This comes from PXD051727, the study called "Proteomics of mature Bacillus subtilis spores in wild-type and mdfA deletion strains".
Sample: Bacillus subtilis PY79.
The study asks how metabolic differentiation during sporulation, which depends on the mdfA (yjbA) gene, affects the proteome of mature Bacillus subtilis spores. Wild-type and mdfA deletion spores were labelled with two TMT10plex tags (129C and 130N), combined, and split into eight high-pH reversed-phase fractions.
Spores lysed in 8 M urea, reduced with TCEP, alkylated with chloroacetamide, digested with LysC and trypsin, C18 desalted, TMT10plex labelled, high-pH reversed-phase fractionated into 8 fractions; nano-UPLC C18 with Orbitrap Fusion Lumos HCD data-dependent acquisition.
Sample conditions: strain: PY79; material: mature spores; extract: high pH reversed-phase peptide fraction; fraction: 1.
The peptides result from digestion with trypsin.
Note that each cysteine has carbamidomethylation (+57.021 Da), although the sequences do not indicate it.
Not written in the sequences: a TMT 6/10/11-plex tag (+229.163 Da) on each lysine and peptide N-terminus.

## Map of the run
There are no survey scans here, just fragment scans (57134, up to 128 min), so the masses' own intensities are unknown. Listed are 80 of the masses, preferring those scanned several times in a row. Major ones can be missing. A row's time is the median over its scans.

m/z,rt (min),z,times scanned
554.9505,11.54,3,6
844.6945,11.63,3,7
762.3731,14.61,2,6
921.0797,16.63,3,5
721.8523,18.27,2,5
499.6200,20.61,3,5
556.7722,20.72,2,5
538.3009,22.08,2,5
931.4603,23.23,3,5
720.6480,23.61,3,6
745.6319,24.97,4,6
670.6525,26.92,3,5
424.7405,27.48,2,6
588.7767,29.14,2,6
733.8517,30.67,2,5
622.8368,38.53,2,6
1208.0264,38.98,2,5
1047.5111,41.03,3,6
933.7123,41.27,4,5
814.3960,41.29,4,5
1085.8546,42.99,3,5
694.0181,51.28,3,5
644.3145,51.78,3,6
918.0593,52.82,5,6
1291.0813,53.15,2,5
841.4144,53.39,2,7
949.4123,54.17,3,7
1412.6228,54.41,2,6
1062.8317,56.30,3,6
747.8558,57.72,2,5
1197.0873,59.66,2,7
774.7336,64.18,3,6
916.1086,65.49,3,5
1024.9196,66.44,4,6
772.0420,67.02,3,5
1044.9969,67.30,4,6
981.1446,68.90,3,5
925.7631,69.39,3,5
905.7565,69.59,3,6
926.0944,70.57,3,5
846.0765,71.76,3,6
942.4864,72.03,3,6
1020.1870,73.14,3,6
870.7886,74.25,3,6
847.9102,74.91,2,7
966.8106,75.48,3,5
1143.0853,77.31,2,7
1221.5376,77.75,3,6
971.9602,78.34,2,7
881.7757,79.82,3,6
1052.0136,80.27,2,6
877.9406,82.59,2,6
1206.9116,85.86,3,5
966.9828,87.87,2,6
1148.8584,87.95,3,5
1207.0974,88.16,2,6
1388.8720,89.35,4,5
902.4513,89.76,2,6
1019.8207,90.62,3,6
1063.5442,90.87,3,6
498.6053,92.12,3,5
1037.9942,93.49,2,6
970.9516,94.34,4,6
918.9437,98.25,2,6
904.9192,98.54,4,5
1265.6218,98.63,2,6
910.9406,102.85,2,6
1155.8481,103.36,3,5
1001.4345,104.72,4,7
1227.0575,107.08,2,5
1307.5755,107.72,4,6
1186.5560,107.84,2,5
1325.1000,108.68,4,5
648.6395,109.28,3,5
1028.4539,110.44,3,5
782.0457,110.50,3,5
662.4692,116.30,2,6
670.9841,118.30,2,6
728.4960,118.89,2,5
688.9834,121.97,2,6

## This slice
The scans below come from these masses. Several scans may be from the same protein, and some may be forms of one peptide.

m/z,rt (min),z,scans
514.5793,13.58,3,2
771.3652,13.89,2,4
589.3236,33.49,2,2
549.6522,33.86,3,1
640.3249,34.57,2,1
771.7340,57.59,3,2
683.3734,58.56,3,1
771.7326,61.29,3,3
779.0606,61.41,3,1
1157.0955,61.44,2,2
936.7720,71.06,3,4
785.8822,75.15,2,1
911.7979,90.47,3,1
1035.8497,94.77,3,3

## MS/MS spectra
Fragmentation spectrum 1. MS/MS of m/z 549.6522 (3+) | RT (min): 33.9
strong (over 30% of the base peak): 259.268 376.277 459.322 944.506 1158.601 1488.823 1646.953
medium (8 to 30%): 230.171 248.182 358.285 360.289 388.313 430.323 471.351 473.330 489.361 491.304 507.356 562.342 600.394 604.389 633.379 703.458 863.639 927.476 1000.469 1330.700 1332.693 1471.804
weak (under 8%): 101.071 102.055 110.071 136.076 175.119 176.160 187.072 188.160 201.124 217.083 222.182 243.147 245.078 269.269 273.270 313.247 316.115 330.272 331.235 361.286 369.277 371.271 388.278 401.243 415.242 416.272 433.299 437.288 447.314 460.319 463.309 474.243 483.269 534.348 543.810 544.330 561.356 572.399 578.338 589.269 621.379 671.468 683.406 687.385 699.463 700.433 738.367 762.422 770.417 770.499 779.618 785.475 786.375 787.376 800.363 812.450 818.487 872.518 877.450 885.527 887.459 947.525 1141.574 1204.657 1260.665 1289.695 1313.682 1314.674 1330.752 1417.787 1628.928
Fragment ions: y1 +K (376.277); y2 +I (489.361); y3 +D (604.389); y4 +V (703.458); y5 +D (818.487); y6 +E (947.525); y9 +VQR (1330.752); b2 +SV (416.272); b3 +Q (544.330); b4 +R (700.433); b5++ +E (415.242); b6 +D (944.506); b8 +VD (1158.601); y2-H2O (471.351); y7-NH3++ (543.810); b4-NH3 (683.406); b5-NH3 (812.450); b6-NH3 (927.476); b8-NH3 (1141.574); a2 (388.278); p (1646.953); immonium Q (101.071); immonium E (102.055); whole tag (230.171)
ID: SVQREDVDIK [confident]

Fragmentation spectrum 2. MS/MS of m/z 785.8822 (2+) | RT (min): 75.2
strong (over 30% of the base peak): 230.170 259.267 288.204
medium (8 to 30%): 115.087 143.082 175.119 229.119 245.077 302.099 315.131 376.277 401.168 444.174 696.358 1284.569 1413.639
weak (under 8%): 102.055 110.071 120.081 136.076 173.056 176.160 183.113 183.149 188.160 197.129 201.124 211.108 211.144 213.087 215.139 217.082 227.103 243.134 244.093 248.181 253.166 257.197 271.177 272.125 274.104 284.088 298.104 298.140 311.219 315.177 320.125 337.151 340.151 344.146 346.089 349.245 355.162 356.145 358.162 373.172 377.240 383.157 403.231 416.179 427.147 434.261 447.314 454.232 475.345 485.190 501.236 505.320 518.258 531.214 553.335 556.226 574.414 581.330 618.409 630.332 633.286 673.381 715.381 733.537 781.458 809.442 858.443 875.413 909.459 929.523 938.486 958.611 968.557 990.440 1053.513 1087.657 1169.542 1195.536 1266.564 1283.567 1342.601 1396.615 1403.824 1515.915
Fragment ions: y1 +R (175.119); y2 +I (288.204); y3 +D (403.231); y4 +D (518.258); y5 +D (633.286); y7 +IE (875.413); y8 +D (990.440); b1 +F (377.240); b2 +G (434.261); b3 +F (581.330); b4 +D (696.358); b5 +I (809.442); b6 +E (938.486); b7 +D (1053.513); b9 +DD (1283.567); y2-NH3 (271.177); y4-NH3 (501.236); a1 (349.245); a3 (553.335); int(GFD) (320.125); int(DIE-H2O) (340.151); int(DDI) (344.146); int(DDD) (346.089); int(DIE) (358.162); immonium E (102.055); immonium F (120.081); whole tag (230.170)
ID: FGFDIEDDDIR [confident]

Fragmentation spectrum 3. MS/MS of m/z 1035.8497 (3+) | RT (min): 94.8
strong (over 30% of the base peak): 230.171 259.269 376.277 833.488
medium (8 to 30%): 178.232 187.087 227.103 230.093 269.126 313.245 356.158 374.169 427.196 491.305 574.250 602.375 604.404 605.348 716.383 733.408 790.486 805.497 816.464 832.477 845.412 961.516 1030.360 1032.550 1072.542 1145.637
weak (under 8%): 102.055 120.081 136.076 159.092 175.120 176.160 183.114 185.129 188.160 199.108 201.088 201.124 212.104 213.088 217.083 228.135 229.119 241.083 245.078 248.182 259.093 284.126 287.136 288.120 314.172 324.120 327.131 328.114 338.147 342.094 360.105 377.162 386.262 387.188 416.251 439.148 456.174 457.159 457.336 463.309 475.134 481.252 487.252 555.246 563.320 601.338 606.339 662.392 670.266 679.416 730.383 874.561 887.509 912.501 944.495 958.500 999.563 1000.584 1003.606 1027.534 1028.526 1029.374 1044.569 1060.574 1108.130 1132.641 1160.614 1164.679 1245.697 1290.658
Fragment ions: -
ID: no peptide assigned

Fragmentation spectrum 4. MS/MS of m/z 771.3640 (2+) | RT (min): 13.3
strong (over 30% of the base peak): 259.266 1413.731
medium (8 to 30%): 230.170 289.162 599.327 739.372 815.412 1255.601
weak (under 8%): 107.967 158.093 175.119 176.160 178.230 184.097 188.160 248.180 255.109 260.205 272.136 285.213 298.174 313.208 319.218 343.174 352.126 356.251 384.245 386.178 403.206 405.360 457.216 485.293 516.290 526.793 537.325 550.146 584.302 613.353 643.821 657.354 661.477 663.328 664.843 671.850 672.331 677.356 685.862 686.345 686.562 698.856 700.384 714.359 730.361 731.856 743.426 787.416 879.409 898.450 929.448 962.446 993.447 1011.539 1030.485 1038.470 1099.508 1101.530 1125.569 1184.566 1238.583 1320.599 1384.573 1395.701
Fragment ions: y1 +R (175.119); y2 +N (289.162); y3 +N (403.206); y4 +L (516.290); y5 +M(+15.99) (663.328); y8 +QSD (993.447); b4 (677.356); b6 +SD (879.409); y1-NH3 (158.093); y2-NH3 (272.136); y3-NH3 (386.178); y5-CH4SO (599.327); y6-CH4SO (714.359); y8-CH4SO (929.448); y10-CH4SO (1101.530); b2-CH4SO (384.245); b3-CH4SO (485.293); b4-CH4SO (613.353); b5-CH4SO (700.384); b6-CH4SO (815.412); b7-CH4SO (962.446); p-CH4SO++ (739.372); whole tag (230.170)
ID: M(+15.99)ATQSDM(+15.99)LNNR [probable]

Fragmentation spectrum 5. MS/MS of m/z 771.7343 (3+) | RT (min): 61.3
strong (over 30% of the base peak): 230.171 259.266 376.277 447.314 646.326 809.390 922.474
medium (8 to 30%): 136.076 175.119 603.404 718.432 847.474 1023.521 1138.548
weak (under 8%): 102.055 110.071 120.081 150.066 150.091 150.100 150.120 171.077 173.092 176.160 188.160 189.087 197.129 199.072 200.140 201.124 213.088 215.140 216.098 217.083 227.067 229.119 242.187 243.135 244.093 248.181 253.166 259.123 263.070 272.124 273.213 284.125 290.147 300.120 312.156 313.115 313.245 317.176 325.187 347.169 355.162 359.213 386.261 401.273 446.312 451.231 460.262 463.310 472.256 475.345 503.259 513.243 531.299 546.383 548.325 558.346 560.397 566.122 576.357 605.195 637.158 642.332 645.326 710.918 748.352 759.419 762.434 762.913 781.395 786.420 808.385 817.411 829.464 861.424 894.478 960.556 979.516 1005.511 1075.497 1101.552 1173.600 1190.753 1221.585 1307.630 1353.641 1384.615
Fragment ions: y1 +K (376.277); y2 +A (447.314); y3 +V (546.383); y4 +G (603.404); y5 +D (718.432); y6 +E (847.474); y7 +I (960.556); b1 +E (359.213); b2 +T (460.262); b3 +A (531.299); b4 +D (646.326); b5 +Y (809.390); b6 +I (922.474); b7 +T (1023.521); b8 +D (1138.548); b10 +TN (1353.641); y6-H2O (829.464); b7-H2O (1005.511); b9-H2O (1221.585); a5 (781.395); a6 (894.478); int(TA) (173.092); int(TD-CO) (189.087); int(IT-H2O) (197.129); int(TD-H2O) (199.072); int(IT) (215.140); int(TN) (216.098); int(TD) (217.083); int(IE) (243.135); int(DGV) (272.124); immonium E (102.055); immonium Y (136.076); whole tag (230.171)
ID: ETADYITDTNIEDGVAK [confident]

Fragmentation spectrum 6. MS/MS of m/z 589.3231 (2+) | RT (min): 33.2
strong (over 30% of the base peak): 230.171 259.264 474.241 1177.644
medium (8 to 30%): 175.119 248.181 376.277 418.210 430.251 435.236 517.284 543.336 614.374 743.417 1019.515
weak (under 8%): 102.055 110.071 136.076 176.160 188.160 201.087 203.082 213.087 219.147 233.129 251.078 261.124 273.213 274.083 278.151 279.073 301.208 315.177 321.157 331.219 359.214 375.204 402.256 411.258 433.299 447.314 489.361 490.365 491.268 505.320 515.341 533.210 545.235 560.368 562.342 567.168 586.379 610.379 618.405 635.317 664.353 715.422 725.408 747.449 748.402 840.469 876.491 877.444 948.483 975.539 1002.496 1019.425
Fragment ions: y1 +K (376.277); y3 +AD (562.342); y5 +DA (748.402); y6 +E (877.444); b1 +A (301.208); b2 +E (430.251); a1 (273.213); a2 (402.256); a3 (517.284); p (1177.644); immonium E (102.055); whole tag (230.171)
ID: AEDAADK [unlikely]

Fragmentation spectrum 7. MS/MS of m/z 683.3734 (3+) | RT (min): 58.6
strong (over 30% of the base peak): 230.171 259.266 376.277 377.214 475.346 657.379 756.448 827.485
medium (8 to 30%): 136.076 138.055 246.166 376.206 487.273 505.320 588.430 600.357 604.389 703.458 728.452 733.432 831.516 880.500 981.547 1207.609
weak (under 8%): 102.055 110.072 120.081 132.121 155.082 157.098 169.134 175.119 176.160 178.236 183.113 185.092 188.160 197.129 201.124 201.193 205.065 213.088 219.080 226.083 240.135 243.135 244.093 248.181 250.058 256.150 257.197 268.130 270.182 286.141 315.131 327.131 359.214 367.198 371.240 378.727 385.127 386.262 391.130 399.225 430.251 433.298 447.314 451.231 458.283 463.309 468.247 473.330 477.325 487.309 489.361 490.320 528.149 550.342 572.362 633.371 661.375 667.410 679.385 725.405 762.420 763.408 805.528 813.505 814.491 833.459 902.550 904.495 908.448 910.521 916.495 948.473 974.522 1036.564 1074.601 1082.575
Fragment ions: y1 +K (376.277); y2 +V (475.346); y3 +I (588.430); y4 +D (703.458); y5 +Q (831.516); y6 +A (902.550); y8 +GN(+0.98) (1074.601); b1 +E (359.214); b2 +A (430.251); b3 +G (487.273); b4 +L (600.357); b5 +G (657.379); b6 +V (756.448); b7 +A (827.485); b8 +M(+15.99) (974.522); y5-H2O (813.505); y5-NH3 (814.491); b8-CH4SO (910.521); b10-CH4SO (1082.575); a4 (572.362); a6 (728.452); int(GN(+0.98)A) (244.093); int(LGV) (270.182); int(N(+0.98)AQ) (315.131); int(AM(+15.99)GN(+0.98)) (391.130); immonium E (102.055); whole tag (230.171)
ID: EAGLGVAM(+15.99)GN(+0.98)AQDIVK [probable]

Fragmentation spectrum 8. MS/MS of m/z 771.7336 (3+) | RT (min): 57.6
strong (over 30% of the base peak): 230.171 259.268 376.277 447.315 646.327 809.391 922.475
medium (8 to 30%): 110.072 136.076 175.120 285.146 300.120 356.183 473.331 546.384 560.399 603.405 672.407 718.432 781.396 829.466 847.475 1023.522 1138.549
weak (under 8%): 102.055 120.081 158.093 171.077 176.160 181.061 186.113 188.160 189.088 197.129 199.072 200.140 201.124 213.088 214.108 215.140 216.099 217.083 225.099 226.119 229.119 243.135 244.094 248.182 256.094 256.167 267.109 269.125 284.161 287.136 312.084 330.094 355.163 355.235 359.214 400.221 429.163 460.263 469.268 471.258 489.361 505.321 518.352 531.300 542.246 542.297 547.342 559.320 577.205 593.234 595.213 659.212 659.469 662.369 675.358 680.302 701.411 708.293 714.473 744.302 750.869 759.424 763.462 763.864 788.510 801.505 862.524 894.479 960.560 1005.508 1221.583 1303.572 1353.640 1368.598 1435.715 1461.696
Same precursor as scan 5, but 4 min earlier. Recurring here: that scan's b10, y1, y2, y3, y4, y5, y6 and y7.
Fragment ions: y1 +K (376.277); y2 +A (447.315); y3 +V (546.384); y4 +G (603.405); y5 +D (718.432); y6 +E (847.475); y7 +I (960.560); b1 +E (359.214); b2 +T (460.263); b3 +A (531.300); b4 +D (646.327); b5 +Y (809.391); b6 +I (922.475); b7 +T (1023.522); b8 +D (1138.549); b10 +TN (1353.640); y5-NH3 (701.411); y6-H2O (829.466); b7-H2O (1005.508); b9-H2O (1221.583); a5 (781.396); a6 (894.479); int(TD-CO) (189.088); int(IT-H2O) (197.129); int(TD-H2O) (199.072); int(IT) (215.140); int(TN) (216.099); int(TD) (217.083); int(IE) (243.135); immonium E (102.055); immonium Y (136.076); whole tag (230.171)
ID: ETADYITDTNIEDGVAK [confident]

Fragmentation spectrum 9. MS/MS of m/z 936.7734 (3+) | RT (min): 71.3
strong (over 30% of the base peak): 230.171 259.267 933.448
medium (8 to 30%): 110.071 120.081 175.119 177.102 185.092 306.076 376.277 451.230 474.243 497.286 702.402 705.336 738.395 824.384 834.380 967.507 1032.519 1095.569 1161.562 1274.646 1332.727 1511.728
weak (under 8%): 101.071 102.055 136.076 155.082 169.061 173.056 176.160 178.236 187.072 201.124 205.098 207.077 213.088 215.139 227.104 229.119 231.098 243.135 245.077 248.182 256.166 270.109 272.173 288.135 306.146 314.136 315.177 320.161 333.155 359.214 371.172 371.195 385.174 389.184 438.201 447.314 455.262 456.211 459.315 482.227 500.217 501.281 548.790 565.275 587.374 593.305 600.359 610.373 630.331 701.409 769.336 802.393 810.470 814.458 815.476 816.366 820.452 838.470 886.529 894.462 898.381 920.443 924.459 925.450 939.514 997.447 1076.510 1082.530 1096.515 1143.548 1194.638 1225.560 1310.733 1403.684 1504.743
Fragment ions: y1 +R (175.119); y10 (1161.562); y11 +L (1274.646); y15++ (802.393); b4 (705.336); y10-H2O (1143.548); b6-H2O++ (456.211); immonium Q (101.071); immonium E (102.055); immonium H (110.071); immonium F (120.081); whole tag (230.171)
ID: VDTCSHCNGSGQLNVEQNTPFGR isolated at M+2 [unlikely]; else VDTCSHCN(+0.98)GSGQLNVEQNTPFGR isolated at M+1 [unlikely]

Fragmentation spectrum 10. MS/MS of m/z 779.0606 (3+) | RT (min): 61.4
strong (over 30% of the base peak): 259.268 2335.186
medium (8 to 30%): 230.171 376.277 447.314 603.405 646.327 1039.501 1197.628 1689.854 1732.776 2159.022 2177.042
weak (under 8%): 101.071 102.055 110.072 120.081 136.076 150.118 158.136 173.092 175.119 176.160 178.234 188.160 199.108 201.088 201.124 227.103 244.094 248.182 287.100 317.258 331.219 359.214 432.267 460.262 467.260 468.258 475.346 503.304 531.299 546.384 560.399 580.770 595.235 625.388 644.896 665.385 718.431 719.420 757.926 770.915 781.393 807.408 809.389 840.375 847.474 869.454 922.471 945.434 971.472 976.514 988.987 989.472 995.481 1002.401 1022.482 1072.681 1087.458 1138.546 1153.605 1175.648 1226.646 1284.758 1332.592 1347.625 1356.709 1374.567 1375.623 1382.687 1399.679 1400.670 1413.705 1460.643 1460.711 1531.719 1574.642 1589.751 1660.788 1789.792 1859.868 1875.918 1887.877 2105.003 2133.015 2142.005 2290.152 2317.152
Relative to scan 5, the neutral mass is about 21.98 Da heavier. Shared peaks include scan 5's b5, b6, y1, y2, y3, y4, y5 and y6. Shifted by that mass: that scan's b10 to 1375.623.
Fragment ions: y1 +K (376.277); y2 +A (447.314); y3 +V (546.384); y4 +G (603.405); y5 +D (718.431); y6 +E (847.474); y9 +TNI (1175.648); y11 +TD(+21.98) (1413.705); y13 +YI (1689.854); y15 +AD (1875.918); y16++ +T (988.987); b1 +E (359.214); b2 +T (460.262); b3 +A (531.299); b4 +D (646.327); b5 +Y (809.389); b6 +I (922.471); b10 (1375.623); b13 +IED (1732.776); b14 +G (1789.792); a1 (331.219); a2 (432.267); a3 (503.304); a5 (781.393); a10 (1347.625); p (2335.186); immonium E (102.055); immonium Y (136.076); whole tag (230.171)
ID: ETADYITDTNIEDGVAK with a sodium ion in place of a proton (+21.982 Da) (unlocalised) [probable]

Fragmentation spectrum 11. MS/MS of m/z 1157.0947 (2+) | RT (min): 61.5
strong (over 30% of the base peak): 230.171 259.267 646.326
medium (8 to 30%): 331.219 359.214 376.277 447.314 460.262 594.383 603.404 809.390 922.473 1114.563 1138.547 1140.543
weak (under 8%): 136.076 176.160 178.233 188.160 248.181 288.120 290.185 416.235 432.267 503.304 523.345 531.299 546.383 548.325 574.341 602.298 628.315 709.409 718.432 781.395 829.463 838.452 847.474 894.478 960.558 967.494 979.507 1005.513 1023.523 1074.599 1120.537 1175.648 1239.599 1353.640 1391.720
Same neutral mass as scan 8, in a different charge state, but 4 min later. Recurring here: that scan's b10, y1, y2, y3, y4, y5, y6 and y7.
Fragment ions: y1 +K (376.277); y2 +A (447.314); y3 +V (546.383); y4 +G (603.404); y5 +D (718.432); y6 +E (847.474); y7 +I (960.558); y8 +N (1074.599); y9 +T (1175.648); y11 +TD (1391.720); b1 +E (359.214); b2 +T (460.262); b3 +A (531.299); b4 +D (646.326); b5 +Y (809.390); b6 +I (922.473); b7 +T (1023.523); b8 +D (1138.547); b9 +T (1239.599); b10 +N (1353.640); y6-H2O (829.463); b4-H2O (628.315); b7-H2O (1005.513); b8-H2O (1120.537); a1 (331.219); a2 (432.267); a3 (503.304); a5 (781.395); a6 (894.478); int(TAD) (288.120); immonium Y (136.076); whole tag (230.171)
ID: ETADYITDTNIEDGVAK [confident]

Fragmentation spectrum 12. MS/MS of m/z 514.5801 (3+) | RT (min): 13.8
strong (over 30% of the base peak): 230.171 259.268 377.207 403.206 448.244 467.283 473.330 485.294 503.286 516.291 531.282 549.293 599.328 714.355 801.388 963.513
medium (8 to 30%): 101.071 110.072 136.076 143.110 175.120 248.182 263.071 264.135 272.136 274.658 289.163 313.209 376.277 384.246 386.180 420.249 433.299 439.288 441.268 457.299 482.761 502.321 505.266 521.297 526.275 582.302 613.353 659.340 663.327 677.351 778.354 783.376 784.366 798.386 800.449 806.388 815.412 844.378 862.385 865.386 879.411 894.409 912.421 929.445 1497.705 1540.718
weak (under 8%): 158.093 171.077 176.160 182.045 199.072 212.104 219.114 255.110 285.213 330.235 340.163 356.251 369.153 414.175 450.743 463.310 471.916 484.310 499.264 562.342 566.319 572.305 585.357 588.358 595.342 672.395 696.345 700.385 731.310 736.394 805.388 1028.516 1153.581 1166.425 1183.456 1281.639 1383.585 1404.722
Same neutral mass as scan 4, in a different charge state. Shared peaks include scan 4's b4, b6, y1, y2, y3, y4 and y5.
Fragment ions: y1 +R (175.120); y2 +N (289.163); y3 +N (403.206); y4 +L (516.291); y5 +M(+15.99) (663.327); y6 +D (778.354); y7 +S (865.386); b1 +M(+15.99) (377.207); b2 +A (448.244); b3 +T (549.293); b4 +Q (677.351); b6 +SD (879.411); y1-NH3 (158.093); y2-NH3 (272.136); y3-NH3 (386.180); y4-NH3 (499.264); y5-CH4SO (599.328); y6-CH4SO (714.355); y7-CH4SO (801.388); y8-CH4SO (929.445); b2-CH4SO (384.246); b3-CH4SO (485.294); b3-H2O (531.282); b4-CH4SO (613.353); b4-H2O (659.340); b5-CH4SO (700.385); b6-CH4SO (815.412); b6-NH3 (862.385); a2 (420.249); a3 (521.297); immonium Q (101.071); whole tag (230.171)
ID: M(+15.99)ATQSDM(+15.99)LNNR [confident]

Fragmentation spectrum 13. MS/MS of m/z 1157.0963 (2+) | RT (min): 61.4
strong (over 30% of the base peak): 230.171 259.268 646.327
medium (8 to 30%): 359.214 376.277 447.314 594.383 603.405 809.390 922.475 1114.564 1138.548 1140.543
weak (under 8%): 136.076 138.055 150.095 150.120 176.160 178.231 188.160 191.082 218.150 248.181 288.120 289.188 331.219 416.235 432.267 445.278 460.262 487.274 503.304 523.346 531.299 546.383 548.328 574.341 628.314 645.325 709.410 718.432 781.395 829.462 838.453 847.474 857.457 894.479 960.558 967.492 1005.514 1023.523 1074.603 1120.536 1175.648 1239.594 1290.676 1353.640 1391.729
The same neutral mass as scan 8, at another charge, but 4 min later. The peaks in common include that scan's b10, y1, y2, y3, y4, y5, y6 and y7.
Fragment ions: y1 +K (376.277); y2 +A (447.314); y3 +V (546.383); y4 +G (603.405); y5 +D (718.432); y6 +E (847.474); y7 +I (960.558); y8 +N (1074.603); y9 +T (1175.648); y10 +D (1290.676); y11 +T (1391.729); b1 +E (359.214); b2 +T (460.262); b3 +A (531.299); b4 +D (646.327); b5 +Y (809.390); b6 +I (922.475); b7 +T (1023.523); b8 +D (1138.548); b9 +T (1239.594); b10 +N (1353.640); y6-H2O (829.462); b4-H2O (628.314); b7-H2O (1005.514); b8-H2O (1120.536); a1 (331.219); a2 (432.267); a3 (503.304); a5 (781.395); a6 (894.479); int(TAD) (288.120); immonium Y (136.076); whole tag (230.171)
ID: ETADYITDTNIEDGVAK [confident]

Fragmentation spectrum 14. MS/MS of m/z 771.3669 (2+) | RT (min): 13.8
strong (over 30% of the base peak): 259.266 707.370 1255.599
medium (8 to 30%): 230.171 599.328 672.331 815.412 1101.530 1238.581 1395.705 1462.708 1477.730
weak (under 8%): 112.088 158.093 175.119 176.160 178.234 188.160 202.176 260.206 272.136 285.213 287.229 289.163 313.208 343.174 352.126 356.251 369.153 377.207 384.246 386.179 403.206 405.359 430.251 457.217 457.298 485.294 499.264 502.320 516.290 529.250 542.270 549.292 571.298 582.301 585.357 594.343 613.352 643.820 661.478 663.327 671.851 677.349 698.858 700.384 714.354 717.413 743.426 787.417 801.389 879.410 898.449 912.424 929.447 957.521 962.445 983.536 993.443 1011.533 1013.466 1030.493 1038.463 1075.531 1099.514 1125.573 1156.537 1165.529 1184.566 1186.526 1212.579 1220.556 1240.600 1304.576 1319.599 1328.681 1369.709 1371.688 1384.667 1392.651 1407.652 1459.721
The same neutral mass as scan 12, in a different charge state and at about the same time. The peaks in common include that scan's b3, b4, b6, y1, y2, y3, y4 and y5.
Fragment ions: y1 +R (175.119); y2 +N (289.163); y3 +N (403.206); y4 +L (516.290); y5 +M(+15.99) (663.327); y8 +QSD (993.443); y10 +AT (1165.529); b1 +M(+15.99) (377.207); b3 +AT (549.292); b4 +Q (677.349); b6 +SD (879.410); y1-NH3 (158.093); y2-NH3 (272.136); y3-NH3 (386.179); y4-NH3 (499.264); y5-CH4SO (599.328); y6-CH4SO (714.354); y7-CH4SO (801.389); y8-CH4SO (929.447); y9-CH4SO (1030.493); y10-CH4SO (1101.530); b2-CH4SO (384.246); b3-CH4SO (485.294); b4-CH4SO (613.352); b5-CH4SO (700.384); b6-CH4SO (815.412); b7-CH4SO (962.445); b8-CH4SO (1075.531); immonium R-NH3 (112.088); whole tag (230.171)
ID: M(+15.99)ATQSDM(+15.99)LNNR [probable]

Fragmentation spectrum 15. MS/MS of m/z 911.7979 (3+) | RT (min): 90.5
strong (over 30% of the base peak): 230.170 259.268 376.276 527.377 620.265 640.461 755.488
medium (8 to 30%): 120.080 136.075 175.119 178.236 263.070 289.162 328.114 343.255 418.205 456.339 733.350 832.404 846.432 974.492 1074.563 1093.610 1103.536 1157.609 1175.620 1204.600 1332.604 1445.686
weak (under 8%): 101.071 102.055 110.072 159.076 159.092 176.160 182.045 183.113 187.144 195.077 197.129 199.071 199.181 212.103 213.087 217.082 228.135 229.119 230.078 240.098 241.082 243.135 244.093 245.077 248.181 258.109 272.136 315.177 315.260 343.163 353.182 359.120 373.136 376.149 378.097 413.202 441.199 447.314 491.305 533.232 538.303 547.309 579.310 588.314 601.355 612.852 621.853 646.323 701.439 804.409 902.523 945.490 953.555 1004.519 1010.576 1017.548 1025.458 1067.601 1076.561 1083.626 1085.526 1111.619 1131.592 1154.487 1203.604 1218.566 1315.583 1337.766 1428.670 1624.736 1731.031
Fragment ions: y1 +R (175.119); y2 +N (289.162); y3 +E (418.205); y4 +D (533.232); y5 +S (620.265); y6 +I (733.350); y7 +L (846.432); y8 +Q (974.492); y9 +E (1103.536); y10 +D (1218.566); y11 +N (1332.604); y12 +L (1445.686); b1 +L (343.255); b2 +I (456.339); b3 +A (527.377); b4 +I (640.461); b5 +D (755.488); b6 +M(+15.99) (902.523); b7 +D (1017.548); b8 +G (1074.563); b9 +T (1175.620); y2-NH3 (272.136); y9-H2O (1085.526); y11-NH3 (1315.583); y12-NH3 (1428.670); b7-CH4SO (953.555); b8-CH4SO (1010.576); b9-CH4SO (1111.619); b9-H2O (1157.609); a1 (315.260); int(GT) (159.076); int(DE-CO) (217.082); int(LN) (228.135); int(ID) (229.119); int(ND) (230.078); int(EQ-H2O) (240.098); int(EN) (244.093); int(DE) (245.077); int(EQ) (258.109); int(DM(+15.99)) (263.070); int(LND) (343.163); int(NDE) (359.120); int(DEQ) (373.136); int(DM(+15.99)D) (378.097); immonium Q (101.071); immonium E (102.055); whole tag (230.170)
ID: LIAIDM(+15.99)DGTLLNDEQLISDENR [confident]

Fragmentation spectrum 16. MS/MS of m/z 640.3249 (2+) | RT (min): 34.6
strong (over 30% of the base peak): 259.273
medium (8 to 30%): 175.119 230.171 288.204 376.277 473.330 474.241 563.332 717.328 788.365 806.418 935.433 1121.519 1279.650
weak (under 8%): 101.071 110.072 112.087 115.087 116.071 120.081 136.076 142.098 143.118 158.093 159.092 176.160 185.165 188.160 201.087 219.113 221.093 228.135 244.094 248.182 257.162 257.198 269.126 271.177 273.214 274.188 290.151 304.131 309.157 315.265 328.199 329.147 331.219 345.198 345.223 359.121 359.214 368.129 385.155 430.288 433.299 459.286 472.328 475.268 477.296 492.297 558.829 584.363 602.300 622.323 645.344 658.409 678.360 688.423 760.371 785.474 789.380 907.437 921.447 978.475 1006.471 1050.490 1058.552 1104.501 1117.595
Fragment ions: y1 +R (175.119); y2 +V (274.188); y3 +A (345.223); y4 +F (492.297); y5 +A (563.332); y6 +D (678.360); y7 +Q (806.418); y8 +D (921.447); b1 +E (359.214); b2 +D (474.241); b3 +Q (602.300); b4 +D (717.328); b5 +A (788.365); b6 +F (935.433); b7 +A (1006.471); y1-NH3 (158.093); y2-NH3 (257.162); y3-NH3 (328.199); y4-NH3 (475.268); a1 (331.219); a5 (760.371); a6 (907.437); a7 (978.475); p (1279.650); int(AFA) (290.151); int(DQD) (359.121); immonium Q (101.071); immonium R-NH3 (112.087); immonium F (120.081); whole tag (230.171)
ID: EDQDAFAVR [confident]

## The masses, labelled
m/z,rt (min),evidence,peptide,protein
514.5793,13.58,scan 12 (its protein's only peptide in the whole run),M(+15.99)ATQSDM(+15.99)LNNR,yrzQ (rests on one peptide)
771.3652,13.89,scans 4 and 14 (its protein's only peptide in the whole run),M(+15.99)ATQSDM(+15.99)LNNR,yrzQ (rests on one peptide)
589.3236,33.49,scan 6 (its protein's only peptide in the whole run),AEDAADK (only a guess),"dnaJ, if the peptide is right (rests on one peptide)"
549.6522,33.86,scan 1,SVQREDVDIK,ycsE
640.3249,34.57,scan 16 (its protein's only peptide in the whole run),EDQDAFAVR,fadA (rests on one peptide)
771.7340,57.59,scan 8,ETADYITDTNIEDGVAK,ycsE
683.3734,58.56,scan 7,EAGLGVAM(+15.99)GN(+0.98)AQDIVK,ycsE
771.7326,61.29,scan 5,ETADYITDTNIEDGVAK,ycsE
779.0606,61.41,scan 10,"ETADYITDTNIEDGVAK and a sodium ion in place of a proton (+21.982 Da), position not fixed by the fragments",ycsE
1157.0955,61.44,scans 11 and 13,ETADYITDTNIEDGVAK,ycsE
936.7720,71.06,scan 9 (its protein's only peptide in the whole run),VDTCSHCNGSGQLNVEQNTPFGR isolated at M+2 (only a guess),"dnaJ, if the peptide is right (rests on one peptide)"
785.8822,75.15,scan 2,FGFDIEDDDIR,ycsE
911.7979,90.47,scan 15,LIAIDM(+15.99)DGTLLNDEQLISDENR,ycsE
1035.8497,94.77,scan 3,unknown,-

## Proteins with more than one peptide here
- Scans 1, 2, 5, 7, 8, 10, 11, 13 and 15: 5 peptides of 5-amino-6-(5-phospho-D-ribitylamino)uracil phosphatase YcsE (ycsE, P42962). These scans cover residues 2-33, 135-145 and 210-242 of its 249 residues.